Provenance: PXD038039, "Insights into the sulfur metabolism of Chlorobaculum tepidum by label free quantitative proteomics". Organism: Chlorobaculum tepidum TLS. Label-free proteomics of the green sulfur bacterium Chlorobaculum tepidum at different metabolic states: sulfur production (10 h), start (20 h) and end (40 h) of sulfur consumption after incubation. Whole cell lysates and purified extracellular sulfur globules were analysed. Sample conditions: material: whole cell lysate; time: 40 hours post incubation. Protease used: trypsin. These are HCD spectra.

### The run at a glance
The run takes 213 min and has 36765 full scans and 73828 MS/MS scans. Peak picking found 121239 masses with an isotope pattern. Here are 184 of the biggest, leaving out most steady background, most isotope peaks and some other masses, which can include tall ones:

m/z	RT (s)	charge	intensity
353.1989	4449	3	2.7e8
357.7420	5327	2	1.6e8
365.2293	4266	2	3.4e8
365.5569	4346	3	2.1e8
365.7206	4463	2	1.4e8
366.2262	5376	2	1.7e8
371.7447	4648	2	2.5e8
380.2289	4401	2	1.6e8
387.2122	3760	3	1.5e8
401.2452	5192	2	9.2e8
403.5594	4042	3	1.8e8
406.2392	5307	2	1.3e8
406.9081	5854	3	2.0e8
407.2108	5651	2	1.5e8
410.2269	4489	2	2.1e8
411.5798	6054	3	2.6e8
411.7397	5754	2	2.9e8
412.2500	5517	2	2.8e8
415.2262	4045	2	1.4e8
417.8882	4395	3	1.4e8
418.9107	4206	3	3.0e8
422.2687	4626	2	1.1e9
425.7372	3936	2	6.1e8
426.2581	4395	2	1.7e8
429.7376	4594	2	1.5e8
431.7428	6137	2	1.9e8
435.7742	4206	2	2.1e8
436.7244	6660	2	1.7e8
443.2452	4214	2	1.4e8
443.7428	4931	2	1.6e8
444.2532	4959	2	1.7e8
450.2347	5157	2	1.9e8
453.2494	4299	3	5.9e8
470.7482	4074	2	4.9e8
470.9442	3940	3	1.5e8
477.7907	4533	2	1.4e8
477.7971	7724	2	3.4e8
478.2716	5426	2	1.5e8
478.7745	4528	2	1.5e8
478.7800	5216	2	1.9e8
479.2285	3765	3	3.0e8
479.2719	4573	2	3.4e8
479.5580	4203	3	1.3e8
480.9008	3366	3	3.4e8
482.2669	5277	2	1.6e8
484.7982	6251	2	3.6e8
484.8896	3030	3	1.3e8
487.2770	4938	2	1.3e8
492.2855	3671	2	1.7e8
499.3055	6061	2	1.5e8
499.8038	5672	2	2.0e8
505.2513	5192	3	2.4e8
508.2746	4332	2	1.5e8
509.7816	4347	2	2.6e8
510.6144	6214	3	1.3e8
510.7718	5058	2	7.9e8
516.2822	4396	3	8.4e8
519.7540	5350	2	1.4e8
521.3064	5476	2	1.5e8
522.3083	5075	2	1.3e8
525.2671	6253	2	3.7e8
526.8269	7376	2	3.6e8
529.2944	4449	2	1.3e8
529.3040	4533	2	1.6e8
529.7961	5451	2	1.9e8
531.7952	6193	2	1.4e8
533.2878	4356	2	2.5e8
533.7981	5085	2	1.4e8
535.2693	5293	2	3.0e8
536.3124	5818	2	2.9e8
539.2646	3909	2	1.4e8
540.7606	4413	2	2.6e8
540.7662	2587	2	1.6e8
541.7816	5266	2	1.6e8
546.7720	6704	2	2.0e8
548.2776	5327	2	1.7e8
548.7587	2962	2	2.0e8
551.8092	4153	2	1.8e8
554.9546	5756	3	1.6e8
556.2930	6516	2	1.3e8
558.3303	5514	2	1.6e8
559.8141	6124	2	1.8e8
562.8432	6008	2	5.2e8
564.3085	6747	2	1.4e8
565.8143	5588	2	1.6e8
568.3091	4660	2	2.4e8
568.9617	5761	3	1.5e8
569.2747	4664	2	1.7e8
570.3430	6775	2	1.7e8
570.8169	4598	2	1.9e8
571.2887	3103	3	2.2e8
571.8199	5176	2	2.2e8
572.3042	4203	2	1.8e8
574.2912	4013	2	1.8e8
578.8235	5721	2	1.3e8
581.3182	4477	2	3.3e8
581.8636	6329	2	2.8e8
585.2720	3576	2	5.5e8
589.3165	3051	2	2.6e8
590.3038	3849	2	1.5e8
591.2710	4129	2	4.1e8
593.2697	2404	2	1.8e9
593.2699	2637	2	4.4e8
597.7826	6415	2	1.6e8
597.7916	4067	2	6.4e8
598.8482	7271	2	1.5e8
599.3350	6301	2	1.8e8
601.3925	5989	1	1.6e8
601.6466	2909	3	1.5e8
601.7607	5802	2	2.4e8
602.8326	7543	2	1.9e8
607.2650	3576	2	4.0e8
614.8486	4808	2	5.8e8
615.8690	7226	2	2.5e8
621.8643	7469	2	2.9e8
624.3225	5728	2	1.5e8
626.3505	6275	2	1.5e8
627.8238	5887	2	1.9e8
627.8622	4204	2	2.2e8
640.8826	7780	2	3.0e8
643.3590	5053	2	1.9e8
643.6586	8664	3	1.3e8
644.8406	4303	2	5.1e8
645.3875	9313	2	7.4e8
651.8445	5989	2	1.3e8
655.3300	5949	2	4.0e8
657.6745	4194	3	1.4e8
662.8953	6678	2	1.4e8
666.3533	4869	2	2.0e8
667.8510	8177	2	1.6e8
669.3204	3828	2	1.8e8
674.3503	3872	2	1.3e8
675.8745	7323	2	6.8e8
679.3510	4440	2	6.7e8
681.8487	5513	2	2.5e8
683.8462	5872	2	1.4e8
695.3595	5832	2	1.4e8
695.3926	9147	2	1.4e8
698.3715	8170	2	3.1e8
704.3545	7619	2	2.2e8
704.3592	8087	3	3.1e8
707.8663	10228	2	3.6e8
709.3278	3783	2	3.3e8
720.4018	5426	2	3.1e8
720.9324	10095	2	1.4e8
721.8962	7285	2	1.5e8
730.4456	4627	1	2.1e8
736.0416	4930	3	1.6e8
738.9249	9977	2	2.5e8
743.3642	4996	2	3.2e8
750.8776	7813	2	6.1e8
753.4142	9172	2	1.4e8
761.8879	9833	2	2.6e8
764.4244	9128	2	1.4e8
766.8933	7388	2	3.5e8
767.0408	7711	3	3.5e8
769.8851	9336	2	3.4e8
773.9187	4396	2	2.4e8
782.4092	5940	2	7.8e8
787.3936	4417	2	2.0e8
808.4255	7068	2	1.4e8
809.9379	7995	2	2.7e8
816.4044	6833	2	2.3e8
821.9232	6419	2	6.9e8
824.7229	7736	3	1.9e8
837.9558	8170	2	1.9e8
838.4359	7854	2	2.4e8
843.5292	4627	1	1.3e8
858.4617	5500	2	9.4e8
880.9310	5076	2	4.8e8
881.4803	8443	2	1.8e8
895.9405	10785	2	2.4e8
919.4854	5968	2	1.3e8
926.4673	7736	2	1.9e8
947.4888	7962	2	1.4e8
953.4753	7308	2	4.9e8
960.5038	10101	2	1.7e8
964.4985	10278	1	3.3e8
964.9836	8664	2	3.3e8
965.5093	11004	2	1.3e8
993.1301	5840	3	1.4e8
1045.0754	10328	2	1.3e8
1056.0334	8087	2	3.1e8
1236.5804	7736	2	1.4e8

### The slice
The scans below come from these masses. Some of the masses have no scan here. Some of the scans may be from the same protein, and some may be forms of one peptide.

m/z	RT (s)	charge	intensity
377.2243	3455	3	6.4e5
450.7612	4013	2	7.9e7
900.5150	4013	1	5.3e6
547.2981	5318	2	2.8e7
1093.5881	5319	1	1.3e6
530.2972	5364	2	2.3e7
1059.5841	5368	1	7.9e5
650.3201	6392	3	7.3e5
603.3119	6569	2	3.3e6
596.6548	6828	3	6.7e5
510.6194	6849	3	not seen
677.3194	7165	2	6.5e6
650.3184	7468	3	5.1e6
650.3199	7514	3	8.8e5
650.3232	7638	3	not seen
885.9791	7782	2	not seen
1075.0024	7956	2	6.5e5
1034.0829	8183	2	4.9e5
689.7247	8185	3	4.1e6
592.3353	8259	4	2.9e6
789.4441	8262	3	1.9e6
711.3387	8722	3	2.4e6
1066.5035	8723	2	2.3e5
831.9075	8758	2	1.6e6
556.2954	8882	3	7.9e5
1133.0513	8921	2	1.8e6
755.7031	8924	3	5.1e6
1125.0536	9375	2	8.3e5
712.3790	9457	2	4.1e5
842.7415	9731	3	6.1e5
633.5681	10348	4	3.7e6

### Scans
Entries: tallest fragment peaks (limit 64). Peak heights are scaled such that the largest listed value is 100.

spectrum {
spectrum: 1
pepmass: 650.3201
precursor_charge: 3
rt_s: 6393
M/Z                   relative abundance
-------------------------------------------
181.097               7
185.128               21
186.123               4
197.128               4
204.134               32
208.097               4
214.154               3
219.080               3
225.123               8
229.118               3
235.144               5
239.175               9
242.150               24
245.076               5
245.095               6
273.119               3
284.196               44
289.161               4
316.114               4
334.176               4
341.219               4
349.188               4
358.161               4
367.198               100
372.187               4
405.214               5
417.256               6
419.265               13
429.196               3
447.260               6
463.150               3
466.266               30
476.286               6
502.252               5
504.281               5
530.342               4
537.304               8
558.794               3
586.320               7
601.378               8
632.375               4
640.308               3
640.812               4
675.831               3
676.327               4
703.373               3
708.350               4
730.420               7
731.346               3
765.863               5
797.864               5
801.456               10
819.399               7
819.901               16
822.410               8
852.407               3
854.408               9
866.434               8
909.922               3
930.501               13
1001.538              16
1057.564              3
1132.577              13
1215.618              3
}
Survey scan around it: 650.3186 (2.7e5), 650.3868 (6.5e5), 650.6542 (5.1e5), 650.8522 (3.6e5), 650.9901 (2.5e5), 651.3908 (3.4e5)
Peak assignments: {"y2 +NR": 289.161, "y3 +K": 417.256, "y4 +L": 530.342, "y5 +A": 601.378, "y6 +E": 730.420, "y7 +A": 801.456, "y8 +E": 930.501, "y9 +A": 1001.538, "y10 +M": 1132.577, "y11++ +M(ox)": 640.308, "y12++ +A": 675.831, "y14++ +DE": 797.864, "y15++ +I": 854.408, "b2 +LQ": 242.150, "y11-CH4SO": 1215.618, "y13-H2O++": 731.346, "y14-CH4SO++": 765.863, "y15-CH4SO++": 822.410, "y16-NH3++": 909.922, "b2-NH3": 225.123, "a2": 214.154, "int. DEA": 316.114, "int. IDE": 358.161, "int. IDEA": 429.196, "int. DEAM(ox)": 463.150, "y11++ iso1": 640.812, "y12++ iso1": 676.327}
Match: LQIDEAM(ox)MAEAEALKNR
Estimated confidence: 95%
From: Signal recognition particle protein (ffh, Q8KD87)

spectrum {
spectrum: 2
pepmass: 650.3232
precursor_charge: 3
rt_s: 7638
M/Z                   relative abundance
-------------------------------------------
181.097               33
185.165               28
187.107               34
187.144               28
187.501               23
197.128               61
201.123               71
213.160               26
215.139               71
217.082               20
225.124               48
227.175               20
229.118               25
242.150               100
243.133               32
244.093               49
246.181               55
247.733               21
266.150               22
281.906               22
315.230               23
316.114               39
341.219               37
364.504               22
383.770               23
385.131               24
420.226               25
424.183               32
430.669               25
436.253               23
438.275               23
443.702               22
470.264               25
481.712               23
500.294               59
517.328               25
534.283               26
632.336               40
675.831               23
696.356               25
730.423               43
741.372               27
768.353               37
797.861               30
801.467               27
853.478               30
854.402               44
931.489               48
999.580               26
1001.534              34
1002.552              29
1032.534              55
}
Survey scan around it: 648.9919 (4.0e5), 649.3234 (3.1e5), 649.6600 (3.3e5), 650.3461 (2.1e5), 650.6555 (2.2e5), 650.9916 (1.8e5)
Same precursor as scan 1, but 21 min later. A modification may sit on another residue here, which would move the fragments between the two sites. Recurring here: scan 1's b2, y6, y7, y9, y12++, y14++ and y15++.
Peak assignments: {"y6": 730.423, "y7 +A": 801.467, "y9 +AE": 1001.534, "y12++ +AMM(ox)": 675.831, "y14++ +DE": 797.861, "y15++ +I": 854.402, "b2 +LQ": 242.150, "b4 +ID": 470.264, "b2-NH3": 225.124, "int. DEA": 316.114}
Match: LQIDEAMM(ox)AEAEALKNR
Estimated confidence: 55%
Alternatives: LQIDEAM(ox)MAEAEALKNR 35%
These differ only in where the modification sits.
From: Signal recognition particle protein (ffh, Q8KD87)

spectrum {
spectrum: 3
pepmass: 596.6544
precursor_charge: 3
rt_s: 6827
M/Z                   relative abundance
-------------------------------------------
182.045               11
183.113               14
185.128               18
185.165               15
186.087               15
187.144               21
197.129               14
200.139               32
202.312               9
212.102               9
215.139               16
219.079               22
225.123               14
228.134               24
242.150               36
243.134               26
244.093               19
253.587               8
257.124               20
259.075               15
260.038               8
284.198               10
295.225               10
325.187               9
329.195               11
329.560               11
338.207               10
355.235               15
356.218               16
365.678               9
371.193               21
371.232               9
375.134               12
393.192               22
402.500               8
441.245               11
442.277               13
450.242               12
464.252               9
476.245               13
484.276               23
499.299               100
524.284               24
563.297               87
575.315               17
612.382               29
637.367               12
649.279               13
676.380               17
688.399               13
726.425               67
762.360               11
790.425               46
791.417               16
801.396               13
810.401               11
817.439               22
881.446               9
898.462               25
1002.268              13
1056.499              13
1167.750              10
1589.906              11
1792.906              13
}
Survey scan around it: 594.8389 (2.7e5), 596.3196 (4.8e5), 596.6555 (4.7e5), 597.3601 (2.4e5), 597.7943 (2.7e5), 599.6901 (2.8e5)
Peak assignments: {"y3 +AM(ox)R": 393.192, "y5 +GI": 563.297, "y6 +I": 676.380, "y7 +N": 790.425, "b2 +LA": 185.128, "b3 +G": 242.150, "b5 +QA": 441.245, "b9": 898.462, "y3-CH4SO": 329.195, "y4-CH4SO": 442.277, "y5-CH4SO": 499.299, "y6-CH4SO": 612.382, "y7-CH4SO": 726.425, "b6-H2O": 524.284, "b7-H2O": 637.367, "int. AGQ": 257.124, "int. IGI": 284.198, "int. IGIA": 355.235}
Match: LAGQATINEVNIGIAM(ox)R as its M+1 isotope
Estimated confidence: 99%
From: Signal recognition particle protein (ffh, Q8KD87)

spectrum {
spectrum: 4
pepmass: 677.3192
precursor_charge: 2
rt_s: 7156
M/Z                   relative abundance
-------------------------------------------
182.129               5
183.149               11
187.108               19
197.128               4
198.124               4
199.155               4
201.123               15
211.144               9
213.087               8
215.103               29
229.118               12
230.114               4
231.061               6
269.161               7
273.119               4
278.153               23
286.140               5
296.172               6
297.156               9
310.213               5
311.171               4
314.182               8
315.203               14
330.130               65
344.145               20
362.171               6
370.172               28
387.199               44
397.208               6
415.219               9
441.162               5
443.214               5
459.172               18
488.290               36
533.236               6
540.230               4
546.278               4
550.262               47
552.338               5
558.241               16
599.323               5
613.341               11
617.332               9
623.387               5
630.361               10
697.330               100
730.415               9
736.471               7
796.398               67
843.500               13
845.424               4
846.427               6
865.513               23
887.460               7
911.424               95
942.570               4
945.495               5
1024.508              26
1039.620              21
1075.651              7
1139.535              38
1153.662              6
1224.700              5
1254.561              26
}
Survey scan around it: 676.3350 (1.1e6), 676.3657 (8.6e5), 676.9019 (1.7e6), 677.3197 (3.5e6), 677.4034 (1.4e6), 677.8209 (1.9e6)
Peak assignments: {"y3 +PDR": 387.199, "y4 +Y": 550.262, "y5 +F": 697.330, "y6 +V": 796.398, "y7 +D": 911.424, "y8 +L": 1024.508, "y9 +D": 1139.535, "y10 +D": 1254.561, "b2 +VD": 215.103, "b3 +D": 330.130, "b4 +L": 443.214, "b5 +D": 558.241, "y2-NH3": 273.119, "y3-NH3": 370.172, "y4-NH3": 533.236, "b5-H2O": 540.230, "a2": 187.108, "a4": 415.219, "int. DL-CO": 201.123, "int. PD": 213.087, "int. DL": 229.118, "int. DD": 231.061, "int. DDL": 344.145, "int. DVF": 362.171, "int. DDLD": 459.172}
Match: VDDLDVFYPDR
Estimated confidence: 99%
From: Signal recognition particle protein (ffh, Q8KD87)

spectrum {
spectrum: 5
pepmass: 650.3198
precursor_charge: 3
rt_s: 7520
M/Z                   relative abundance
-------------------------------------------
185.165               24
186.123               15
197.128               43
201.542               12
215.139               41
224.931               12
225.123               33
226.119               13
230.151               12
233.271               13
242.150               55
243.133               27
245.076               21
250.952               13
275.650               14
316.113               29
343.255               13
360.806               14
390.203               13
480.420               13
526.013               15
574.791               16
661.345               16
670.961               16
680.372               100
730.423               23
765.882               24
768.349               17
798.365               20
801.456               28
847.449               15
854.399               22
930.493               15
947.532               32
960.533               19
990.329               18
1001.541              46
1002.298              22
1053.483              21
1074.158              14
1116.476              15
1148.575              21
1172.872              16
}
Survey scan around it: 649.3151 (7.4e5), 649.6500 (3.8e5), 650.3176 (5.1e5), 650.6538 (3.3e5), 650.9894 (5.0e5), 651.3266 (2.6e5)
Same precursor as scan 1, but 19 min later. A modification may sit on another residue here, which would move the fragments between the two sites. Shared peaks include scan 1's b2, y6, y7, y8, y9 and y15++.
Peak assignments: {"y6": 730.423, "y7 +A": 801.456, "y8 +E": 930.493, "y9 +A": 1001.541, "y10 +M(ox)": 1148.575, "y10++": 574.791, "y15++": 854.399, "b2 +LQ": 242.150, "b2-NH3": 225.123, "int. DEA": 316.113}
Match: LQIDEAMM(ox)AEAEALKNR
Estimated confidence: 90%
From: Signal recognition particle protein (ffh, Q8KD87)

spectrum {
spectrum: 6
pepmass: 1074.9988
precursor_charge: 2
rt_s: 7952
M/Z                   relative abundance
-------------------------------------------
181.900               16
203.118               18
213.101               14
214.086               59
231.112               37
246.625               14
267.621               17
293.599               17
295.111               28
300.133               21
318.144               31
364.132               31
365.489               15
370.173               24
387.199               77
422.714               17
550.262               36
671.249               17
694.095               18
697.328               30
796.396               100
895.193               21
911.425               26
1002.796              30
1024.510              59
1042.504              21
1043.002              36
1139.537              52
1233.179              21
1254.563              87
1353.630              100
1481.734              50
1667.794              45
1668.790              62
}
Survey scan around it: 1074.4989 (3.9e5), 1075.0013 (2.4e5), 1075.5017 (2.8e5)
Peak assignments: {"y3 +PDR": 387.199, "y4 +Y": 550.262, "y5 +F": 697.328, "y6 +V": 796.396, "y7 +D": 911.425, "y8 +L": 1024.510, "y9 +D": 1139.537, "y10 +D": 1254.563, "y11 +V": 1353.630, "y12 +K": 1481.734, "y14 +GE": 1667.794, "b2 +FM(ox)": 295.111, "y3-NH3": 370.173, "b2-CH4SO": 231.112, "b3-CH4SO": 318.144, "b3-H2O": 364.132, "prec-CH4SO++": 1042.504, "prec-CH4SO++ iso1": 1043.002, "y14 iso1": 1668.790}
Match: FM(ox)SVGEKVDDLDVFYPDR as its M+1 isotope
Estimated confidence: 99%
From: Signal recognition particle protein (ffh, Q8KD87)

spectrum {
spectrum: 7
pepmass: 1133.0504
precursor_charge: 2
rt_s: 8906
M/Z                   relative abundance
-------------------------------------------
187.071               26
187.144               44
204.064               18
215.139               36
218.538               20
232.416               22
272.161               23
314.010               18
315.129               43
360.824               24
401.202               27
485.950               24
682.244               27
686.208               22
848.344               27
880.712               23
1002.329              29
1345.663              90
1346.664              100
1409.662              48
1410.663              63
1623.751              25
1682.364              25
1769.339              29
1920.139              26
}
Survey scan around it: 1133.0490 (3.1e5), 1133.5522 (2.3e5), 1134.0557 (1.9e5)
Peak assignments: {"y12": 1409.662, "y14 +DV": 1623.751, "b2 +TL": 215.139, "b3 +G": 272.161, "b4 +E": 401.202, "y7-H2O": 848.344, "y12-CH4SO": 1345.663, "a2": 187.144, "int. GEQ": 315.129, "y12-CH4SO iso1": 1346.664, "y12 iso1": 1410.663}
Match: TLGEQIDVPVFSIEEQDAM(ox)K
Estimated confidence: 90%
From: Signal recognition particle protein (ffh, Q8KD87)

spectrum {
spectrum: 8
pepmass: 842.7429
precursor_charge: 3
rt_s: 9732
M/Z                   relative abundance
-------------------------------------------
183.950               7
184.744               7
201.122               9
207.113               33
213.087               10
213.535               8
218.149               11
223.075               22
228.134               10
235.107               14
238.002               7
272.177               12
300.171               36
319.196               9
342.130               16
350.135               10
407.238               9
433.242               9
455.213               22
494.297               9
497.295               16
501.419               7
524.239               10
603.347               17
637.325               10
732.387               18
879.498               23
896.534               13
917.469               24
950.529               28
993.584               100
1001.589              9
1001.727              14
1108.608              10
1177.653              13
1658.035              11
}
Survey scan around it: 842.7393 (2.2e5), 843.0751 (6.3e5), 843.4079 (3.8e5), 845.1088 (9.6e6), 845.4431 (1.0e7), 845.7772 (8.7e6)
Peak assignments: {"y2 +AK": 218.149, "y3 +T": 319.196, "y4 +N": 433.242, "y6 +AV": 603.347, "y7 +E": 732.387, "y9 +GQ": 917.469, "b2 +LS": 201.122, "b5-H2O": 524.239, "b6-H2O": 637.325}
Match: LSPDELLFVVDSM(ox)M(ox)GQEAVNTAK
Estimated confidence: 90%
From: Signal recognition particle protein (ffh, Q8KD87)

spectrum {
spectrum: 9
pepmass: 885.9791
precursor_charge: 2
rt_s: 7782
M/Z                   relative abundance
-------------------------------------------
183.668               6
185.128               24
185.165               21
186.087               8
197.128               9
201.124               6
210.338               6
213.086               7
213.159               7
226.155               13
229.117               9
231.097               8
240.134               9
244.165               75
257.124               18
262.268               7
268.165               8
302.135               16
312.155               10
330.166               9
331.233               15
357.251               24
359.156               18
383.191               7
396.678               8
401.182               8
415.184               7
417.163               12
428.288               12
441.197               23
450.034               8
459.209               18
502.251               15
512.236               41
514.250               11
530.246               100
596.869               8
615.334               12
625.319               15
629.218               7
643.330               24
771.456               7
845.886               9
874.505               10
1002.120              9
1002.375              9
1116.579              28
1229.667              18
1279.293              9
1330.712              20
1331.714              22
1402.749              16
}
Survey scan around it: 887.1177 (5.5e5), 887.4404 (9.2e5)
Peak assignments: {"y10": 1116.579, "y11 +I": 1229.667, "y11++": 615.334, "y12 +T": 1330.712, "b2 +LA": 185.128, "y12 iso1": 1331.714}
Match: LAGQATINEVNIGIAMR
Estimated confidence: 90%
From: Signal recognition particle protein (ffh, Q8KD87)

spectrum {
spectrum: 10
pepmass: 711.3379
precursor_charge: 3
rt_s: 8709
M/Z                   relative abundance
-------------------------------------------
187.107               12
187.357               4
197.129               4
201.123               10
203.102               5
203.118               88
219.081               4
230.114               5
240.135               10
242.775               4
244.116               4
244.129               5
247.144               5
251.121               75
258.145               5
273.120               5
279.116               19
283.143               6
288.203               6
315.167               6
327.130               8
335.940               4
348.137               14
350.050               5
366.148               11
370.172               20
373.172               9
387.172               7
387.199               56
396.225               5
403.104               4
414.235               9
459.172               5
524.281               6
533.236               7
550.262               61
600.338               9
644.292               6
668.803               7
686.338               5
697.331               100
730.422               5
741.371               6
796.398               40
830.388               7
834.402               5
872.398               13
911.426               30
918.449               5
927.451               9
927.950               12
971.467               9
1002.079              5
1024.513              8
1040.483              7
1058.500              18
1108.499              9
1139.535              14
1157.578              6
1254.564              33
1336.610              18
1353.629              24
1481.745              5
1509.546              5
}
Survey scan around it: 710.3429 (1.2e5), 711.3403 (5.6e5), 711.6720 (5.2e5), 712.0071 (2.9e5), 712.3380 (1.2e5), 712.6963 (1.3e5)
Against scan 4, this peptide measures about 778.37 Da heavier. Recurring here: that scan's y3, y4, y5, y6, y7, y8, y9 and y10. Shifted by that mass: scan 4's b3 to 1108.499 (b10 here), b5 to 1336.610 (b12 here).
Peak assignments: {"y3 +PDR": 387.199, "y4 +Y": 550.262, "y5 +F": 697.331, "y6 +V": 796.398, "y7 +D": 911.426, "y8 +L": 1024.513, "y9 +D": 1139.535, "y10 +D": 1254.564, "y11 +V": 1353.629, "y12++ +K": 741.371, "y14++ +GE": 834.402, "y16++ +SV": 927.451, "b2 +FM": 279.116, "b3 +S": 366.148, "b10": 1108.499, "b12 +LD": 1336.610, "b12++": 668.803, "y2-NH3": 273.120, "y3-NH3": 370.172, "y4-NH3": 533.236, "y16-H2O++": 918.449, "b3-H2O": 348.137, "a2": 251.121, "int. SV": 187.107, "int. MS": 219.081, "int. EK-H2O": 240.135, "int. SVG": 244.129, "int. VF": 247.144, "int. EK": 258.145, "int. GEK": 315.167, "int. SVGE": 373.172, "int. VGEK": 414.235, "int. DDLD": 459.172, "y16++ iso1": 927.950}
Match: FMSVGEKVDDLDVFYPDR
Estimated confidence: 99%
From: Signal recognition particle protein (ffh, Q8KD87)

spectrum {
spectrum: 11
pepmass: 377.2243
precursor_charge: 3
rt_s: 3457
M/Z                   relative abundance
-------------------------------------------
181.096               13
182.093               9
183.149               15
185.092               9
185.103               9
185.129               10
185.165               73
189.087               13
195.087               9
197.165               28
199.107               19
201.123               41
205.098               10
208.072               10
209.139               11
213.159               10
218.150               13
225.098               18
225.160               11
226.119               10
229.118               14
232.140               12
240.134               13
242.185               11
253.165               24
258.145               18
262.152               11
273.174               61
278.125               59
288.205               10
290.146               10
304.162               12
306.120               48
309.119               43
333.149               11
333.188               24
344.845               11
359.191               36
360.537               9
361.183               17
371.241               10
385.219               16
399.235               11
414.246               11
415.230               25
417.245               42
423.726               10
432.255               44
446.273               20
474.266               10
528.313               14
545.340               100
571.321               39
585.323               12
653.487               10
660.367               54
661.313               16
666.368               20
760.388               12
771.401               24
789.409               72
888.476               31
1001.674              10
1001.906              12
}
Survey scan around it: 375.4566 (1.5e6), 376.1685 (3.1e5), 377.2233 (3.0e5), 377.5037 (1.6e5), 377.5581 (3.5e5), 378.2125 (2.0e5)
Peak assignments: {"y3 +REK": 432.255, "y4 +I": 545.340, "y4++": 273.174, "y5 +D": 660.367, "y6 +E": 789.409, "y7 +V": 888.476, "b2 +KL": 242.185, "b5 +VED": 585.323, "y2-H2O": 258.145, "y3-H2O": 414.246, "y3-NH3": 415.230, "y4-NH3": 528.313, "y6-H2O": 771.401, "b2-NH3": 225.160, "int. DIR": 385.219, "int. IRE": 399.235}
Match: KLVEDIREK
Estimated confidence: 99%
From: Signal recognition particle protein (ffh, Q8KD87)

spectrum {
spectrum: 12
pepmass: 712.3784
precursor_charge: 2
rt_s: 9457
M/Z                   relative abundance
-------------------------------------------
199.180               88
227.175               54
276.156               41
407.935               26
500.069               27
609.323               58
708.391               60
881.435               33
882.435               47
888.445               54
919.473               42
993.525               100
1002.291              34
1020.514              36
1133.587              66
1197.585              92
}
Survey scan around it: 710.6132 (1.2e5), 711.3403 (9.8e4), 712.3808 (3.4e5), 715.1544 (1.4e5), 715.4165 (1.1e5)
Peak assignments: {"y2 +EK": 276.156, "y5 +SFV": 609.323, "y6 +V": 708.391, "y9 +GDI": 993.525, "y11 +GM(ox)": 1197.585, "b2 +IL": 227.175, "y8-NH3": 919.473, "y11-CH4SO": 1133.587, "a2": 199.180}
Match: ILGM(ox)GDIVSFVEK
Estimated confidence: 90%
From: Signal recognition particle protein (ffh, Q8KD87)

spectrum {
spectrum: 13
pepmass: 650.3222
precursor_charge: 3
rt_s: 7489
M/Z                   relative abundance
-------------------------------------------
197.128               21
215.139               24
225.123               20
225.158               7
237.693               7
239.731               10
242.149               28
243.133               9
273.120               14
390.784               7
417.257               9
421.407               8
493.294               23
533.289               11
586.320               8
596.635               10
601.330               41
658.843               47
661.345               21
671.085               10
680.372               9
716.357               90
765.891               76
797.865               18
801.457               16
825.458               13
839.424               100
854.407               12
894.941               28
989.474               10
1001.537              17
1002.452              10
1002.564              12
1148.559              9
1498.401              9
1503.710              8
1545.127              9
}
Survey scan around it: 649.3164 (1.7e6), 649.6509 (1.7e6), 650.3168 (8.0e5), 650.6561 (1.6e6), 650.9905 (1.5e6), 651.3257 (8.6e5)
The same precursor as scan 1, but 18 min later. A modification may sit on another residue here, which would move the fragments between the two sites. The peaks in common include scan 1's b2, y3, y7, y9, y14++ and y15++.
Peak assignments: {"y3 +KNR": 417.257, "y7": 801.457, "y9 +AE": 1001.537, "y10 +M(ox)": 1148.559, "y14++": 797.865, "y15++ +I": 854.407, "b2 +LQ": 242.149, "b2-NH3": 225.123}
Match: LQIDEAMM(ox)AEAEALKNR
Estimated confidence: 75%
Alternatives: LQIDEAM(ox)MAEAEALKNR 15%
These differ only in where the modification sits.
From: Signal recognition particle protein (ffh, Q8KD87)

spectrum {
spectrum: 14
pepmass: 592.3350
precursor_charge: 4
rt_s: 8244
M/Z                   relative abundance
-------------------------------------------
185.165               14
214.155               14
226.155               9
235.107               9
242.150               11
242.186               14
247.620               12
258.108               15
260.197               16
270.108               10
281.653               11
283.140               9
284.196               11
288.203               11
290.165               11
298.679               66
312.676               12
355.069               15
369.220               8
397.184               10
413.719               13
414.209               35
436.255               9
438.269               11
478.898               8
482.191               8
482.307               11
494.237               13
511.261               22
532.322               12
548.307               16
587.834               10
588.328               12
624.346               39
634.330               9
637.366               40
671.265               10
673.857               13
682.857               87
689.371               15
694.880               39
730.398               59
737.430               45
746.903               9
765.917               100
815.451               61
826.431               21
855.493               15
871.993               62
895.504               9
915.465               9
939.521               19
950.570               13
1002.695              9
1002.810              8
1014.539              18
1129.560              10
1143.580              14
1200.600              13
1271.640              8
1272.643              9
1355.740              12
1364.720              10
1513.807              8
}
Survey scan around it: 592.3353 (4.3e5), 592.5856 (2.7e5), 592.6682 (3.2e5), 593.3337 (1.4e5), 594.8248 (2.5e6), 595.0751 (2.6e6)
Peak assignments: {"y2 +LK": 260.197, "y8": 855.493, "y10++ +YR": 587.834, "y11++ +V": 637.366, "y12++ +D": 694.880, "y13++ +A": 730.398, "y14++ +A": 765.917, "y15++ +V": 815.451, "y16++ +L": 871.993, "b4": 414.209, "b5 +P": 511.261, "b6 +I": 624.346, "b6++": 312.676, "b7 +L": 737.430, "b7++": 369.220, "b13": 1355.740, "y2-H2O": 242.186, "y14-NH3": 1513.807, "b3-NH3": 283.140, "b4-NH3": 397.184, "b5-NH3": 494.237, "b5-NH3++": 247.620, "b12-NH3++": 588.328, "int. QL-CO": 214.155, "int. QL": 242.150, "int. EQ": 258.108, "int. LVA": 284.196, "int. NPIL": 438.269}
Match: NGKNPILVAADVYRPAAVEQLK
Estimated confidence: 99%
From: Signal recognition particle protein (ffh, Q8KD87)

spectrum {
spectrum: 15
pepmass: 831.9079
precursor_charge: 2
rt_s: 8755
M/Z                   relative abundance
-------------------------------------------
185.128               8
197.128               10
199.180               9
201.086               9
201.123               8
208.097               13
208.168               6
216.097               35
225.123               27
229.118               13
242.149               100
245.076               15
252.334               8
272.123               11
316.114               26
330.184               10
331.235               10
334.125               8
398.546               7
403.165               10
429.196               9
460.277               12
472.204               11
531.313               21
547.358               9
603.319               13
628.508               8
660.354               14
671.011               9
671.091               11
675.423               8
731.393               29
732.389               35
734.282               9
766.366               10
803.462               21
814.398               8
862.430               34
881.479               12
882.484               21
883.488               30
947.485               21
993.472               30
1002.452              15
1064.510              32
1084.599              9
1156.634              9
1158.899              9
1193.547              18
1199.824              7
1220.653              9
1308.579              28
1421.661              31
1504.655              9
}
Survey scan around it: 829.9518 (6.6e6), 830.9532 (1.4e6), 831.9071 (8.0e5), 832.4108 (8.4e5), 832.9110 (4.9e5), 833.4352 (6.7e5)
Peak assignments: {"y3 +ALK": 331.235, "y4 +E": 460.277, "y5 +A": 531.313, "y6 +E": 660.354, "y7 +A": 731.393, "y8 +M": 862.430, "y9 +M": 993.472, "y10 +A": 1064.510, "y11 +E": 1193.547, "y12 +D": 1308.579, "y13 +I": 1421.661, "b2 +LQ": 242.149, "y14-H2O++": 766.366, "b2-NH3": 225.123, "int. AL": 185.128, "int. EA": 201.086, "int. ID-CO": 201.123, "int. ID": 229.118, "int. DE": 245.076, "int. AEA": 272.123, "int. DEA": 316.114, "int. AMM": 334.125, "int. MAEA": 403.165, "int. IDEA": 429.196}
Match: LQIDEAMMAEAEALK
Estimated confidence: 99%
From: Signal recognition particle protein (ffh, Q8KD87)

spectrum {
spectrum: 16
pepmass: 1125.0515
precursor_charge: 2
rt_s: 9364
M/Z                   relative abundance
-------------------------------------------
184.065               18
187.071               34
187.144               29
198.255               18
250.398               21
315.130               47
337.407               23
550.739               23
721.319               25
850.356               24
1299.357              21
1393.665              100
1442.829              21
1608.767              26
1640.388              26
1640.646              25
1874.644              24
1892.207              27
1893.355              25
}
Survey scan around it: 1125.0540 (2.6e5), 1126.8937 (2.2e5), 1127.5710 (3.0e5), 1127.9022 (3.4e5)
Peak assignments: {"y6": 721.319, "y7 +E": 850.356, "y12": 1393.665, "a2": 187.144, "int. GEQ": 315.130}
Match: TLGEQIDVPVFSIEEQDAMK
Estimated confidence: 60%
From: Signal recognition particle protein (ffh, Q8KD87), if the peptide is right

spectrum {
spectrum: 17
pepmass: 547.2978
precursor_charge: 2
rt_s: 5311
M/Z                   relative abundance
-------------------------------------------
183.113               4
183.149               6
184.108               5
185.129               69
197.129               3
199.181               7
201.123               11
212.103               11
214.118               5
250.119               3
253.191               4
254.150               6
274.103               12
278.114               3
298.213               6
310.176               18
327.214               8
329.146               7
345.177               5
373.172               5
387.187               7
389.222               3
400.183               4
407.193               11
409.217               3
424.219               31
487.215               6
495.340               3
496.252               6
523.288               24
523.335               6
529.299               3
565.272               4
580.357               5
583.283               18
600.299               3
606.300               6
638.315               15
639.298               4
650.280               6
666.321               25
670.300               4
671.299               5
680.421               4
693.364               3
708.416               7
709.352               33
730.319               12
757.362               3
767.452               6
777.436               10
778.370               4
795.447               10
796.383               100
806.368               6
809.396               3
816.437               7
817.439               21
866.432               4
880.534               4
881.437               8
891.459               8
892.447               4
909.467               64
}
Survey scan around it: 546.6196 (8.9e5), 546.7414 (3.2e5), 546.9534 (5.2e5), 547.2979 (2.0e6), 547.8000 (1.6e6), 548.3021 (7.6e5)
Peak assignments: {"y2 +YK": 310.176, "y3 +N": 424.219, "y4 +V": 523.288, "y5 +D": 638.315, "y6 +A": 709.352, "y7 +S": 796.383, "y8 +L": 909.467, "b2 +AL": 185.129, "b3 +L": 298.213, "y3-NH3": 407.193, "y7-H2O": 778.370, "y8-H2O": 891.459, "y8-NH3": 892.447, "int. LS-H2O": 183.113, "int. LS": 201.123, "int. VN": 214.118, "int. NY-CO": 250.119, "int. SAD": 274.103, "int. NY": 278.114, "int. DVN": 329.146, "int. SADV": 373.172, "int. LSAD": 387.187, "int. ADVN": 400.183}
Match: ALLSADVNYK
Estimated confidence: 99%
From: Signal recognition particle protein (ffh, Q8KD87)
Probable second peptide in the scan: GLRPVGQSIM(ox)SSSFR, charge 3, m/z 546.62; its peaks: b3 327.214, y3 409.217, y4 496.252, b5 523.335, b6 580.357, y5 583.283, b7 708.416, y6 730.319, b8 795.447

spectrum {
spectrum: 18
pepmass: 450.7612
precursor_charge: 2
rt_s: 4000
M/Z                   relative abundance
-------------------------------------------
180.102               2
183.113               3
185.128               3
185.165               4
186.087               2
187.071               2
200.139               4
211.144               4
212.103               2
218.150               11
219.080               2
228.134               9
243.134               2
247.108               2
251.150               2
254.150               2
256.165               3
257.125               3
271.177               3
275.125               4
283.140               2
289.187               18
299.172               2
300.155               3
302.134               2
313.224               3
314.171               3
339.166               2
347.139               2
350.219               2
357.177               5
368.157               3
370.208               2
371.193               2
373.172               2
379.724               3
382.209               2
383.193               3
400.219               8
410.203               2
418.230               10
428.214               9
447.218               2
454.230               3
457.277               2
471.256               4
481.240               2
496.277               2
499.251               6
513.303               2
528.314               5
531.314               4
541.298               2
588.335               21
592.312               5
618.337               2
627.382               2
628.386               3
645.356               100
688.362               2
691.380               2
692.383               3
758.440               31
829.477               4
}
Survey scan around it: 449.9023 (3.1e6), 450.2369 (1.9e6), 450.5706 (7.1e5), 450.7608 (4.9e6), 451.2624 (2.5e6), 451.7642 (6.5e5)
Peak assignments: {"y2 +AK": 218.150, "y3 +A": 289.187, "y4 +E": 418.230, "y5 +L": 531.314, "y6 +G": 588.335, "y7 +G": 645.356, "y8 +L": 758.440, "y8++": 379.724, "y9 +A": 829.477, "b3 +AAL": 256.165, "b5 +GG": 370.208, "y2-H2O": 200.139, "y3-H2O": 271.177, "y4-H2O": 400.219, "y5-H2O": 513.303, "int. AL": 185.128, "int. LGG": 228.134, "int. LE": 243.134, "int. ALGG": 299.172, "int. GLE": 300.155, "int. LEA": 314.171, "int. GGLE": 357.177, "int. GLEA": 371.193}
Match: AALGGLEAAK
Estimated confidence: 99%
From: Signal recognition particle protein (ffh, Q8KD87)

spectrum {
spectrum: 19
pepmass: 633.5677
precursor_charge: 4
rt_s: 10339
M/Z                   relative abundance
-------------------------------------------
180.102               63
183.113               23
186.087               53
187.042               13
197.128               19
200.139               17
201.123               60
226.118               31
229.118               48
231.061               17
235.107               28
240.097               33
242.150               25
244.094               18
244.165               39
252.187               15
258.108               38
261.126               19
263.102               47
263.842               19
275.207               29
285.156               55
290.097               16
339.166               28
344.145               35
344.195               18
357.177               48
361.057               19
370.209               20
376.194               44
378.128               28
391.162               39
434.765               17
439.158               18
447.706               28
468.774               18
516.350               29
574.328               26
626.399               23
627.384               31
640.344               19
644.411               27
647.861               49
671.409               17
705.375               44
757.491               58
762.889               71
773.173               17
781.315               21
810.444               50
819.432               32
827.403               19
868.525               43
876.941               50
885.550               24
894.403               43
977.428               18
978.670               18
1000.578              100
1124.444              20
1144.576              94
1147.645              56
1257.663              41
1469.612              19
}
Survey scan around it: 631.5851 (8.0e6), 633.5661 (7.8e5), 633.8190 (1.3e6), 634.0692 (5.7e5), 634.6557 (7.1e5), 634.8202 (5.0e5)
Peak assignments: {"y2 +KK": 275.207, "y4 +QL": 516.350, "y5 +Q": 644.411, "y6 +L": 757.491, "y7 +Q": 885.550, "y8 +D": 1000.578, "y9 +F": 1147.645, "y9++": 574.328, "y10++ +F": 647.861, "y11++ +D": 705.375, "y12++ +D": 762.889, "y13++ +L": 819.432, "y14++ +D": 876.941, "b2 +LM(ox)": 261.126, "b7": 894.403, "b7++": 447.706, "y5-NH3": 627.384, "y7-NH3": 868.525, "y7-NH3++": 434.765, "b2-CH4SO": 197.128, "int. DLD": 344.145, "int. DQL": 357.177, "int. QLQ": 370.209, "int. DDF": 378.128, "int. NEF": 391.162}
Match: LM(ox)KNEFDLDDFFDQLQQLKK
Estimated confidence: 99%
From: Signal recognition particle protein (ffh, Q8KD87)

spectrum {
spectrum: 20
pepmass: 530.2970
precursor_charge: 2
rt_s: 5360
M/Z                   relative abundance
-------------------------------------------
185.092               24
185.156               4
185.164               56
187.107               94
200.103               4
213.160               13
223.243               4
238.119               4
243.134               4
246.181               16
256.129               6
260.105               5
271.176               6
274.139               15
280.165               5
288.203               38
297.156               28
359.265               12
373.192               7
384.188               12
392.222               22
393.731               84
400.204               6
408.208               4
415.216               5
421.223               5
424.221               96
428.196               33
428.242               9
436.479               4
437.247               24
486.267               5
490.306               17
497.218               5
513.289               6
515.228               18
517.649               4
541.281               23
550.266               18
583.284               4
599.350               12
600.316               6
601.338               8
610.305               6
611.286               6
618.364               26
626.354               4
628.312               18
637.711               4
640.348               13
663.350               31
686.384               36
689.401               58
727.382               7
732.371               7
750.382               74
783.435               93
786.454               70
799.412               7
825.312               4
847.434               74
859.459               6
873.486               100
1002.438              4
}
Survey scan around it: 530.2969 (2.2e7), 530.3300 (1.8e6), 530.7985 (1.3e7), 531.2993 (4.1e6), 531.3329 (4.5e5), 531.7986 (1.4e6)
Peak assignments: {"y2 +VK": 246.181, "y3 +I": 359.265, "y4 +M": 490.306, "y5 +Q": 618.364, "y6 +A": 689.401, "y7 +P": 786.454, "y7++": 393.731, "y8 +S": 873.486, "y8++": 437.247, "b2 +SV": 187.107, "b3 +S": 274.139, "y5-NH3": 601.338, "y8-H2O++": 428.242, "b3-H2O": 256.129, "b5-H2O": 424.221, "int. SP": 185.092, "int. AQ": 200.103, "int. QM": 260.105, "int. PAQ": 297.156, "int. QMI": 373.192, "int. SPAQ": 384.188, "int. PAQM": 428.196, "int. PAQMI": 541.281, "int. PAQMIV": 640.348}
Match: SVSPAQMIVK
Estimated confidence: 99%
From: Signal recognition particle protein (ffh, Q8KD87)
Probable second peptide in the scan: IVPSLEM(ox)VR, charge 2, m/z 530.30; its peaks: b2 213.160, y3 421.223, y4 550.266, y5 663.350, y6 750.382, y7 847.434

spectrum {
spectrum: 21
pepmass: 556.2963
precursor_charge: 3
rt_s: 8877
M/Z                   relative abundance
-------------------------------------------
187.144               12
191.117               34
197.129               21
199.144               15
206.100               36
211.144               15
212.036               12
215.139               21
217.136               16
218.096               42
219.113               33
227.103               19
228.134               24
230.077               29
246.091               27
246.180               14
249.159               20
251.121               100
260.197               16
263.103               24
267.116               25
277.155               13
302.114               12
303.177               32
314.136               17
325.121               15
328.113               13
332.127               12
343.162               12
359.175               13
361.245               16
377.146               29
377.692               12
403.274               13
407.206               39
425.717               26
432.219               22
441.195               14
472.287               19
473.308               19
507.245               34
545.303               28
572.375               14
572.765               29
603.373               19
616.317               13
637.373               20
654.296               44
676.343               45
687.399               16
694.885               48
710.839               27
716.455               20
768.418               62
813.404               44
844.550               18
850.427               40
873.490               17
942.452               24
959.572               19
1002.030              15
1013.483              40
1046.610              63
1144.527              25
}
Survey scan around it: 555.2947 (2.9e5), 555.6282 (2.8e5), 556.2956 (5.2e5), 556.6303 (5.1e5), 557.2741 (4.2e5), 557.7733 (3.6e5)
Peak assignments: {"y2 +LK": 260.197, "y3 +T": 361.245, "y5 +EL": 603.373, "y6 +L": 716.455, "y7 +K": 844.550, "y8 +D": 959.572, "y9 +S": 1046.610, "y11++ +NL": 637.373, "y12++ +D": 694.885, "y13++ +F": 768.418, "a2": 251.121, "int. DNL": 343.162, "int. FDN": 377.146}
Match: MFDNLSDKLELTLK
Estimated confidence: 99%
From: Signal recognition particle protein (ffh, Q8KD87)

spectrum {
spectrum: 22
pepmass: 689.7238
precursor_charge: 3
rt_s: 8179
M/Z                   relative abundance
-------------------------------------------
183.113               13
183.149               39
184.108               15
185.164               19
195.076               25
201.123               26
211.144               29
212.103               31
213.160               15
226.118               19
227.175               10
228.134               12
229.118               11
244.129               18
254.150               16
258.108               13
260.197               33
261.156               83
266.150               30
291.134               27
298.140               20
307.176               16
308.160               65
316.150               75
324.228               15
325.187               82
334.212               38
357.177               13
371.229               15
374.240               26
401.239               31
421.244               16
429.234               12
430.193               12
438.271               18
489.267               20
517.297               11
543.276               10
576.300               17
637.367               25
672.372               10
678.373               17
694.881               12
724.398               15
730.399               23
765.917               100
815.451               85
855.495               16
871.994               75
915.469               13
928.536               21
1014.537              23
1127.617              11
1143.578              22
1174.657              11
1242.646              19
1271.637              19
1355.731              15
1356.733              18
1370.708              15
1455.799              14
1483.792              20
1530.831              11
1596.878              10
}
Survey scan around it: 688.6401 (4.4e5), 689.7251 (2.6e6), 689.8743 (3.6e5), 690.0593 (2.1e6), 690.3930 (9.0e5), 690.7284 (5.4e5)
Compared with scan 14, this peptide measures about 299.16 Da lighter. The peaks in common include scan 14's y2, y8, y11++, y12++, y13++, y14++, y15++ and y16++. Shifted by that mass: scan 14's b5 to 212.103 (b2 here), b6 to 325.187 (b3 here), b7 to 438.271 (b4 here).
Peak assignments: {"y2 +LK": 260.197, "y4 +EQ": 517.297, "y8": 855.495, "y10 +YR": 1174.657, "y11++ +V": 637.367, "y12++ +D": 694.881, "y13++ +A": 730.399, "y14 +A": 1530.831, "y14++": 765.917, "y15++ +V": 815.451, "y16++ +L": 871.994, "y17++ +I": 928.536, "b2 +NP": 212.103, "b3 +I": 325.187, "b4 +L": 438.271, "y3-NH3": 371.229, "b2-NH3": 195.076, "b3-H2O": 307.176, "b3-NH3": 308.160, "b4-NH3": 421.244, "a2": 184.108, "int. PI-CO": 183.149, "int. LV-CO": 185.164, "int. VE-CO": 201.123, "int. PI": 211.144, "int. LV": 213.160, "int. IL": 227.175, "int. VE": 229.118, "int. EQ": 258.108, "int. PIL": 324.228, "int. VEQ": 357.177}
Match: NPILVAADVYRPAAVEQLK
Estimated confidence: 99%
From: Signal recognition particle protein (ffh, Q8KD87)

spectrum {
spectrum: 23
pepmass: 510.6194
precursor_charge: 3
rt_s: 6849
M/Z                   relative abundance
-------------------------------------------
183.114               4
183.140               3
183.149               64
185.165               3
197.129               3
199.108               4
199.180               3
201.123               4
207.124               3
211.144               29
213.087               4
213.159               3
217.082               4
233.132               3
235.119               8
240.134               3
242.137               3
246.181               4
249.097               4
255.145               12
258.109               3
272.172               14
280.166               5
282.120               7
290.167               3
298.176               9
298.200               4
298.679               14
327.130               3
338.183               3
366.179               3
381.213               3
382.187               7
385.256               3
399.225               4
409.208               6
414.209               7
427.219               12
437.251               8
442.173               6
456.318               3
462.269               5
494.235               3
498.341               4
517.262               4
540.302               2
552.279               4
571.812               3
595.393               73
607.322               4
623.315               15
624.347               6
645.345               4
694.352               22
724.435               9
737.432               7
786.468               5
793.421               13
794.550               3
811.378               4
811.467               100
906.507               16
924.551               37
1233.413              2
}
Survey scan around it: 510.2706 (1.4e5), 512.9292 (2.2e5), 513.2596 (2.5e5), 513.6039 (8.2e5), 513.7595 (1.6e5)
Relative to scan 14, this peptide measures about 836.47 Da lighter. Recurring here: scan 14's b4, b6 and b7.
Peak assignments: {"y2 +YR": 338.183, "y3 +V": 437.251, "y4 +D": 552.279, "y5 +A": 623.315, "y6 +A": 694.352, "y7 +V": 793.421, "y8 +L": 906.507, "b4": 414.209, "b6 +PI": 624.347, "b7 +L": 737.432, "b5-NH3": 494.235, "b6-NH3": 607.322, "a3": 272.172}
Match: NGKNPILVAADVYR
Estimated confidence: 99%
From: Signal recognition particle protein (ffh, Q8KD87)

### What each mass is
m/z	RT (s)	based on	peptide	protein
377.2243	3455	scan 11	KLVEDIREK	ffh
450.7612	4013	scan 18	AALGGLEAAK	ffh
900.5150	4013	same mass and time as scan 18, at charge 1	AALGGLEAAK	ffh
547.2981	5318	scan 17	ALLSADVNYK	ffh
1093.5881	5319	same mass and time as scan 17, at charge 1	ALLSADVNYK	ffh
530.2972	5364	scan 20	SVSPAQMIVK	ffh
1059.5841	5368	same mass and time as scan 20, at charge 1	SVSPAQMIVK	ffh
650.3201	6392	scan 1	LQIDEAM(ox)MAEAEALKNR	ffh
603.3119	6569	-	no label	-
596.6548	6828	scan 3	LAGQATINEVNIGIAM(ox)R as its M+1 isotope	ffh
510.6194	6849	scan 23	NGKNPILVAADVYR	ffh
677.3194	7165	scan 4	VDDLDVFYPDR	ffh
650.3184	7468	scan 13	LQIDEAMM(ox)AEAEALKNR (site uncertain)	ffh
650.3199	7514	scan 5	LQIDEAMM(ox)AEAEALKNR	ffh
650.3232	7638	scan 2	LQIDEAMM(ox)AEAEALKNR (site uncertain)	ffh
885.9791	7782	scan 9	LAGQATINEVNIGIAMR	ffh
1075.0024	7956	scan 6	FM(ox)SVGEKVDDLDVFYPDR as its M+1 isotope	ffh
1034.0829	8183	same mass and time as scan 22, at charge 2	NPILVAADVYRPAAVEQLK	ffh
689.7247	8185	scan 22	NPILVAADVYRPAAVEQLK	ffh
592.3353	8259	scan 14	NGKNPILVAADVYRPAAVEQLK	ffh
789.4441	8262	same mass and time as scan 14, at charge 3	NGKNPILVAADVYRPAAVEQLK	ffh
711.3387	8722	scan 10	FMSVGEKVDDLDVFYPDR	ffh
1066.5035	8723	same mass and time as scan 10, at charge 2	FMSVGEKVDDLDVFYPDR	ffh
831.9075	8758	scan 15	LQIDEAMMAEAEALK	ffh
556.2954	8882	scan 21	MFDNLSDKLELTLK	ffh
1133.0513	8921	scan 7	TLGEQIDVPVFSIEEQDAM(ox)K	ffh
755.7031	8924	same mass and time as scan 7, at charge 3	TLGEQIDVPVFSIEEQDAM(ox)K	ffh
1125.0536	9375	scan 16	TLGEQIDVPVFSIEEQDAMK (uncertain)	ffh, if the peptide is right
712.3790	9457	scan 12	ILGM(ox)GDIVSFVEK	ffh
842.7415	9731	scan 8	LSPDELLFVVDSM(ox)M(ox)GQEAVNTAK	ffh
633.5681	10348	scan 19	LM(ox)KNEFDLDDFFDQLQQLKK	ffh

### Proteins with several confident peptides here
- Scans 1, 2, 3, 4, 5, 6, 7, 8, 9, 10, 11, 12, 13, 14, 15, 17, 18, 19, 20, 21, 22 and 23: 17 peptides of Signal recognition particle protein (ffh, Q8KD87). These scans cover residues 1-14, 16-32, 37-46, 50-58, 67-76, 128-179, 194-233, 271-288, 293-305 and 322-341 of its 449 residues. Scan 16 may belong here too.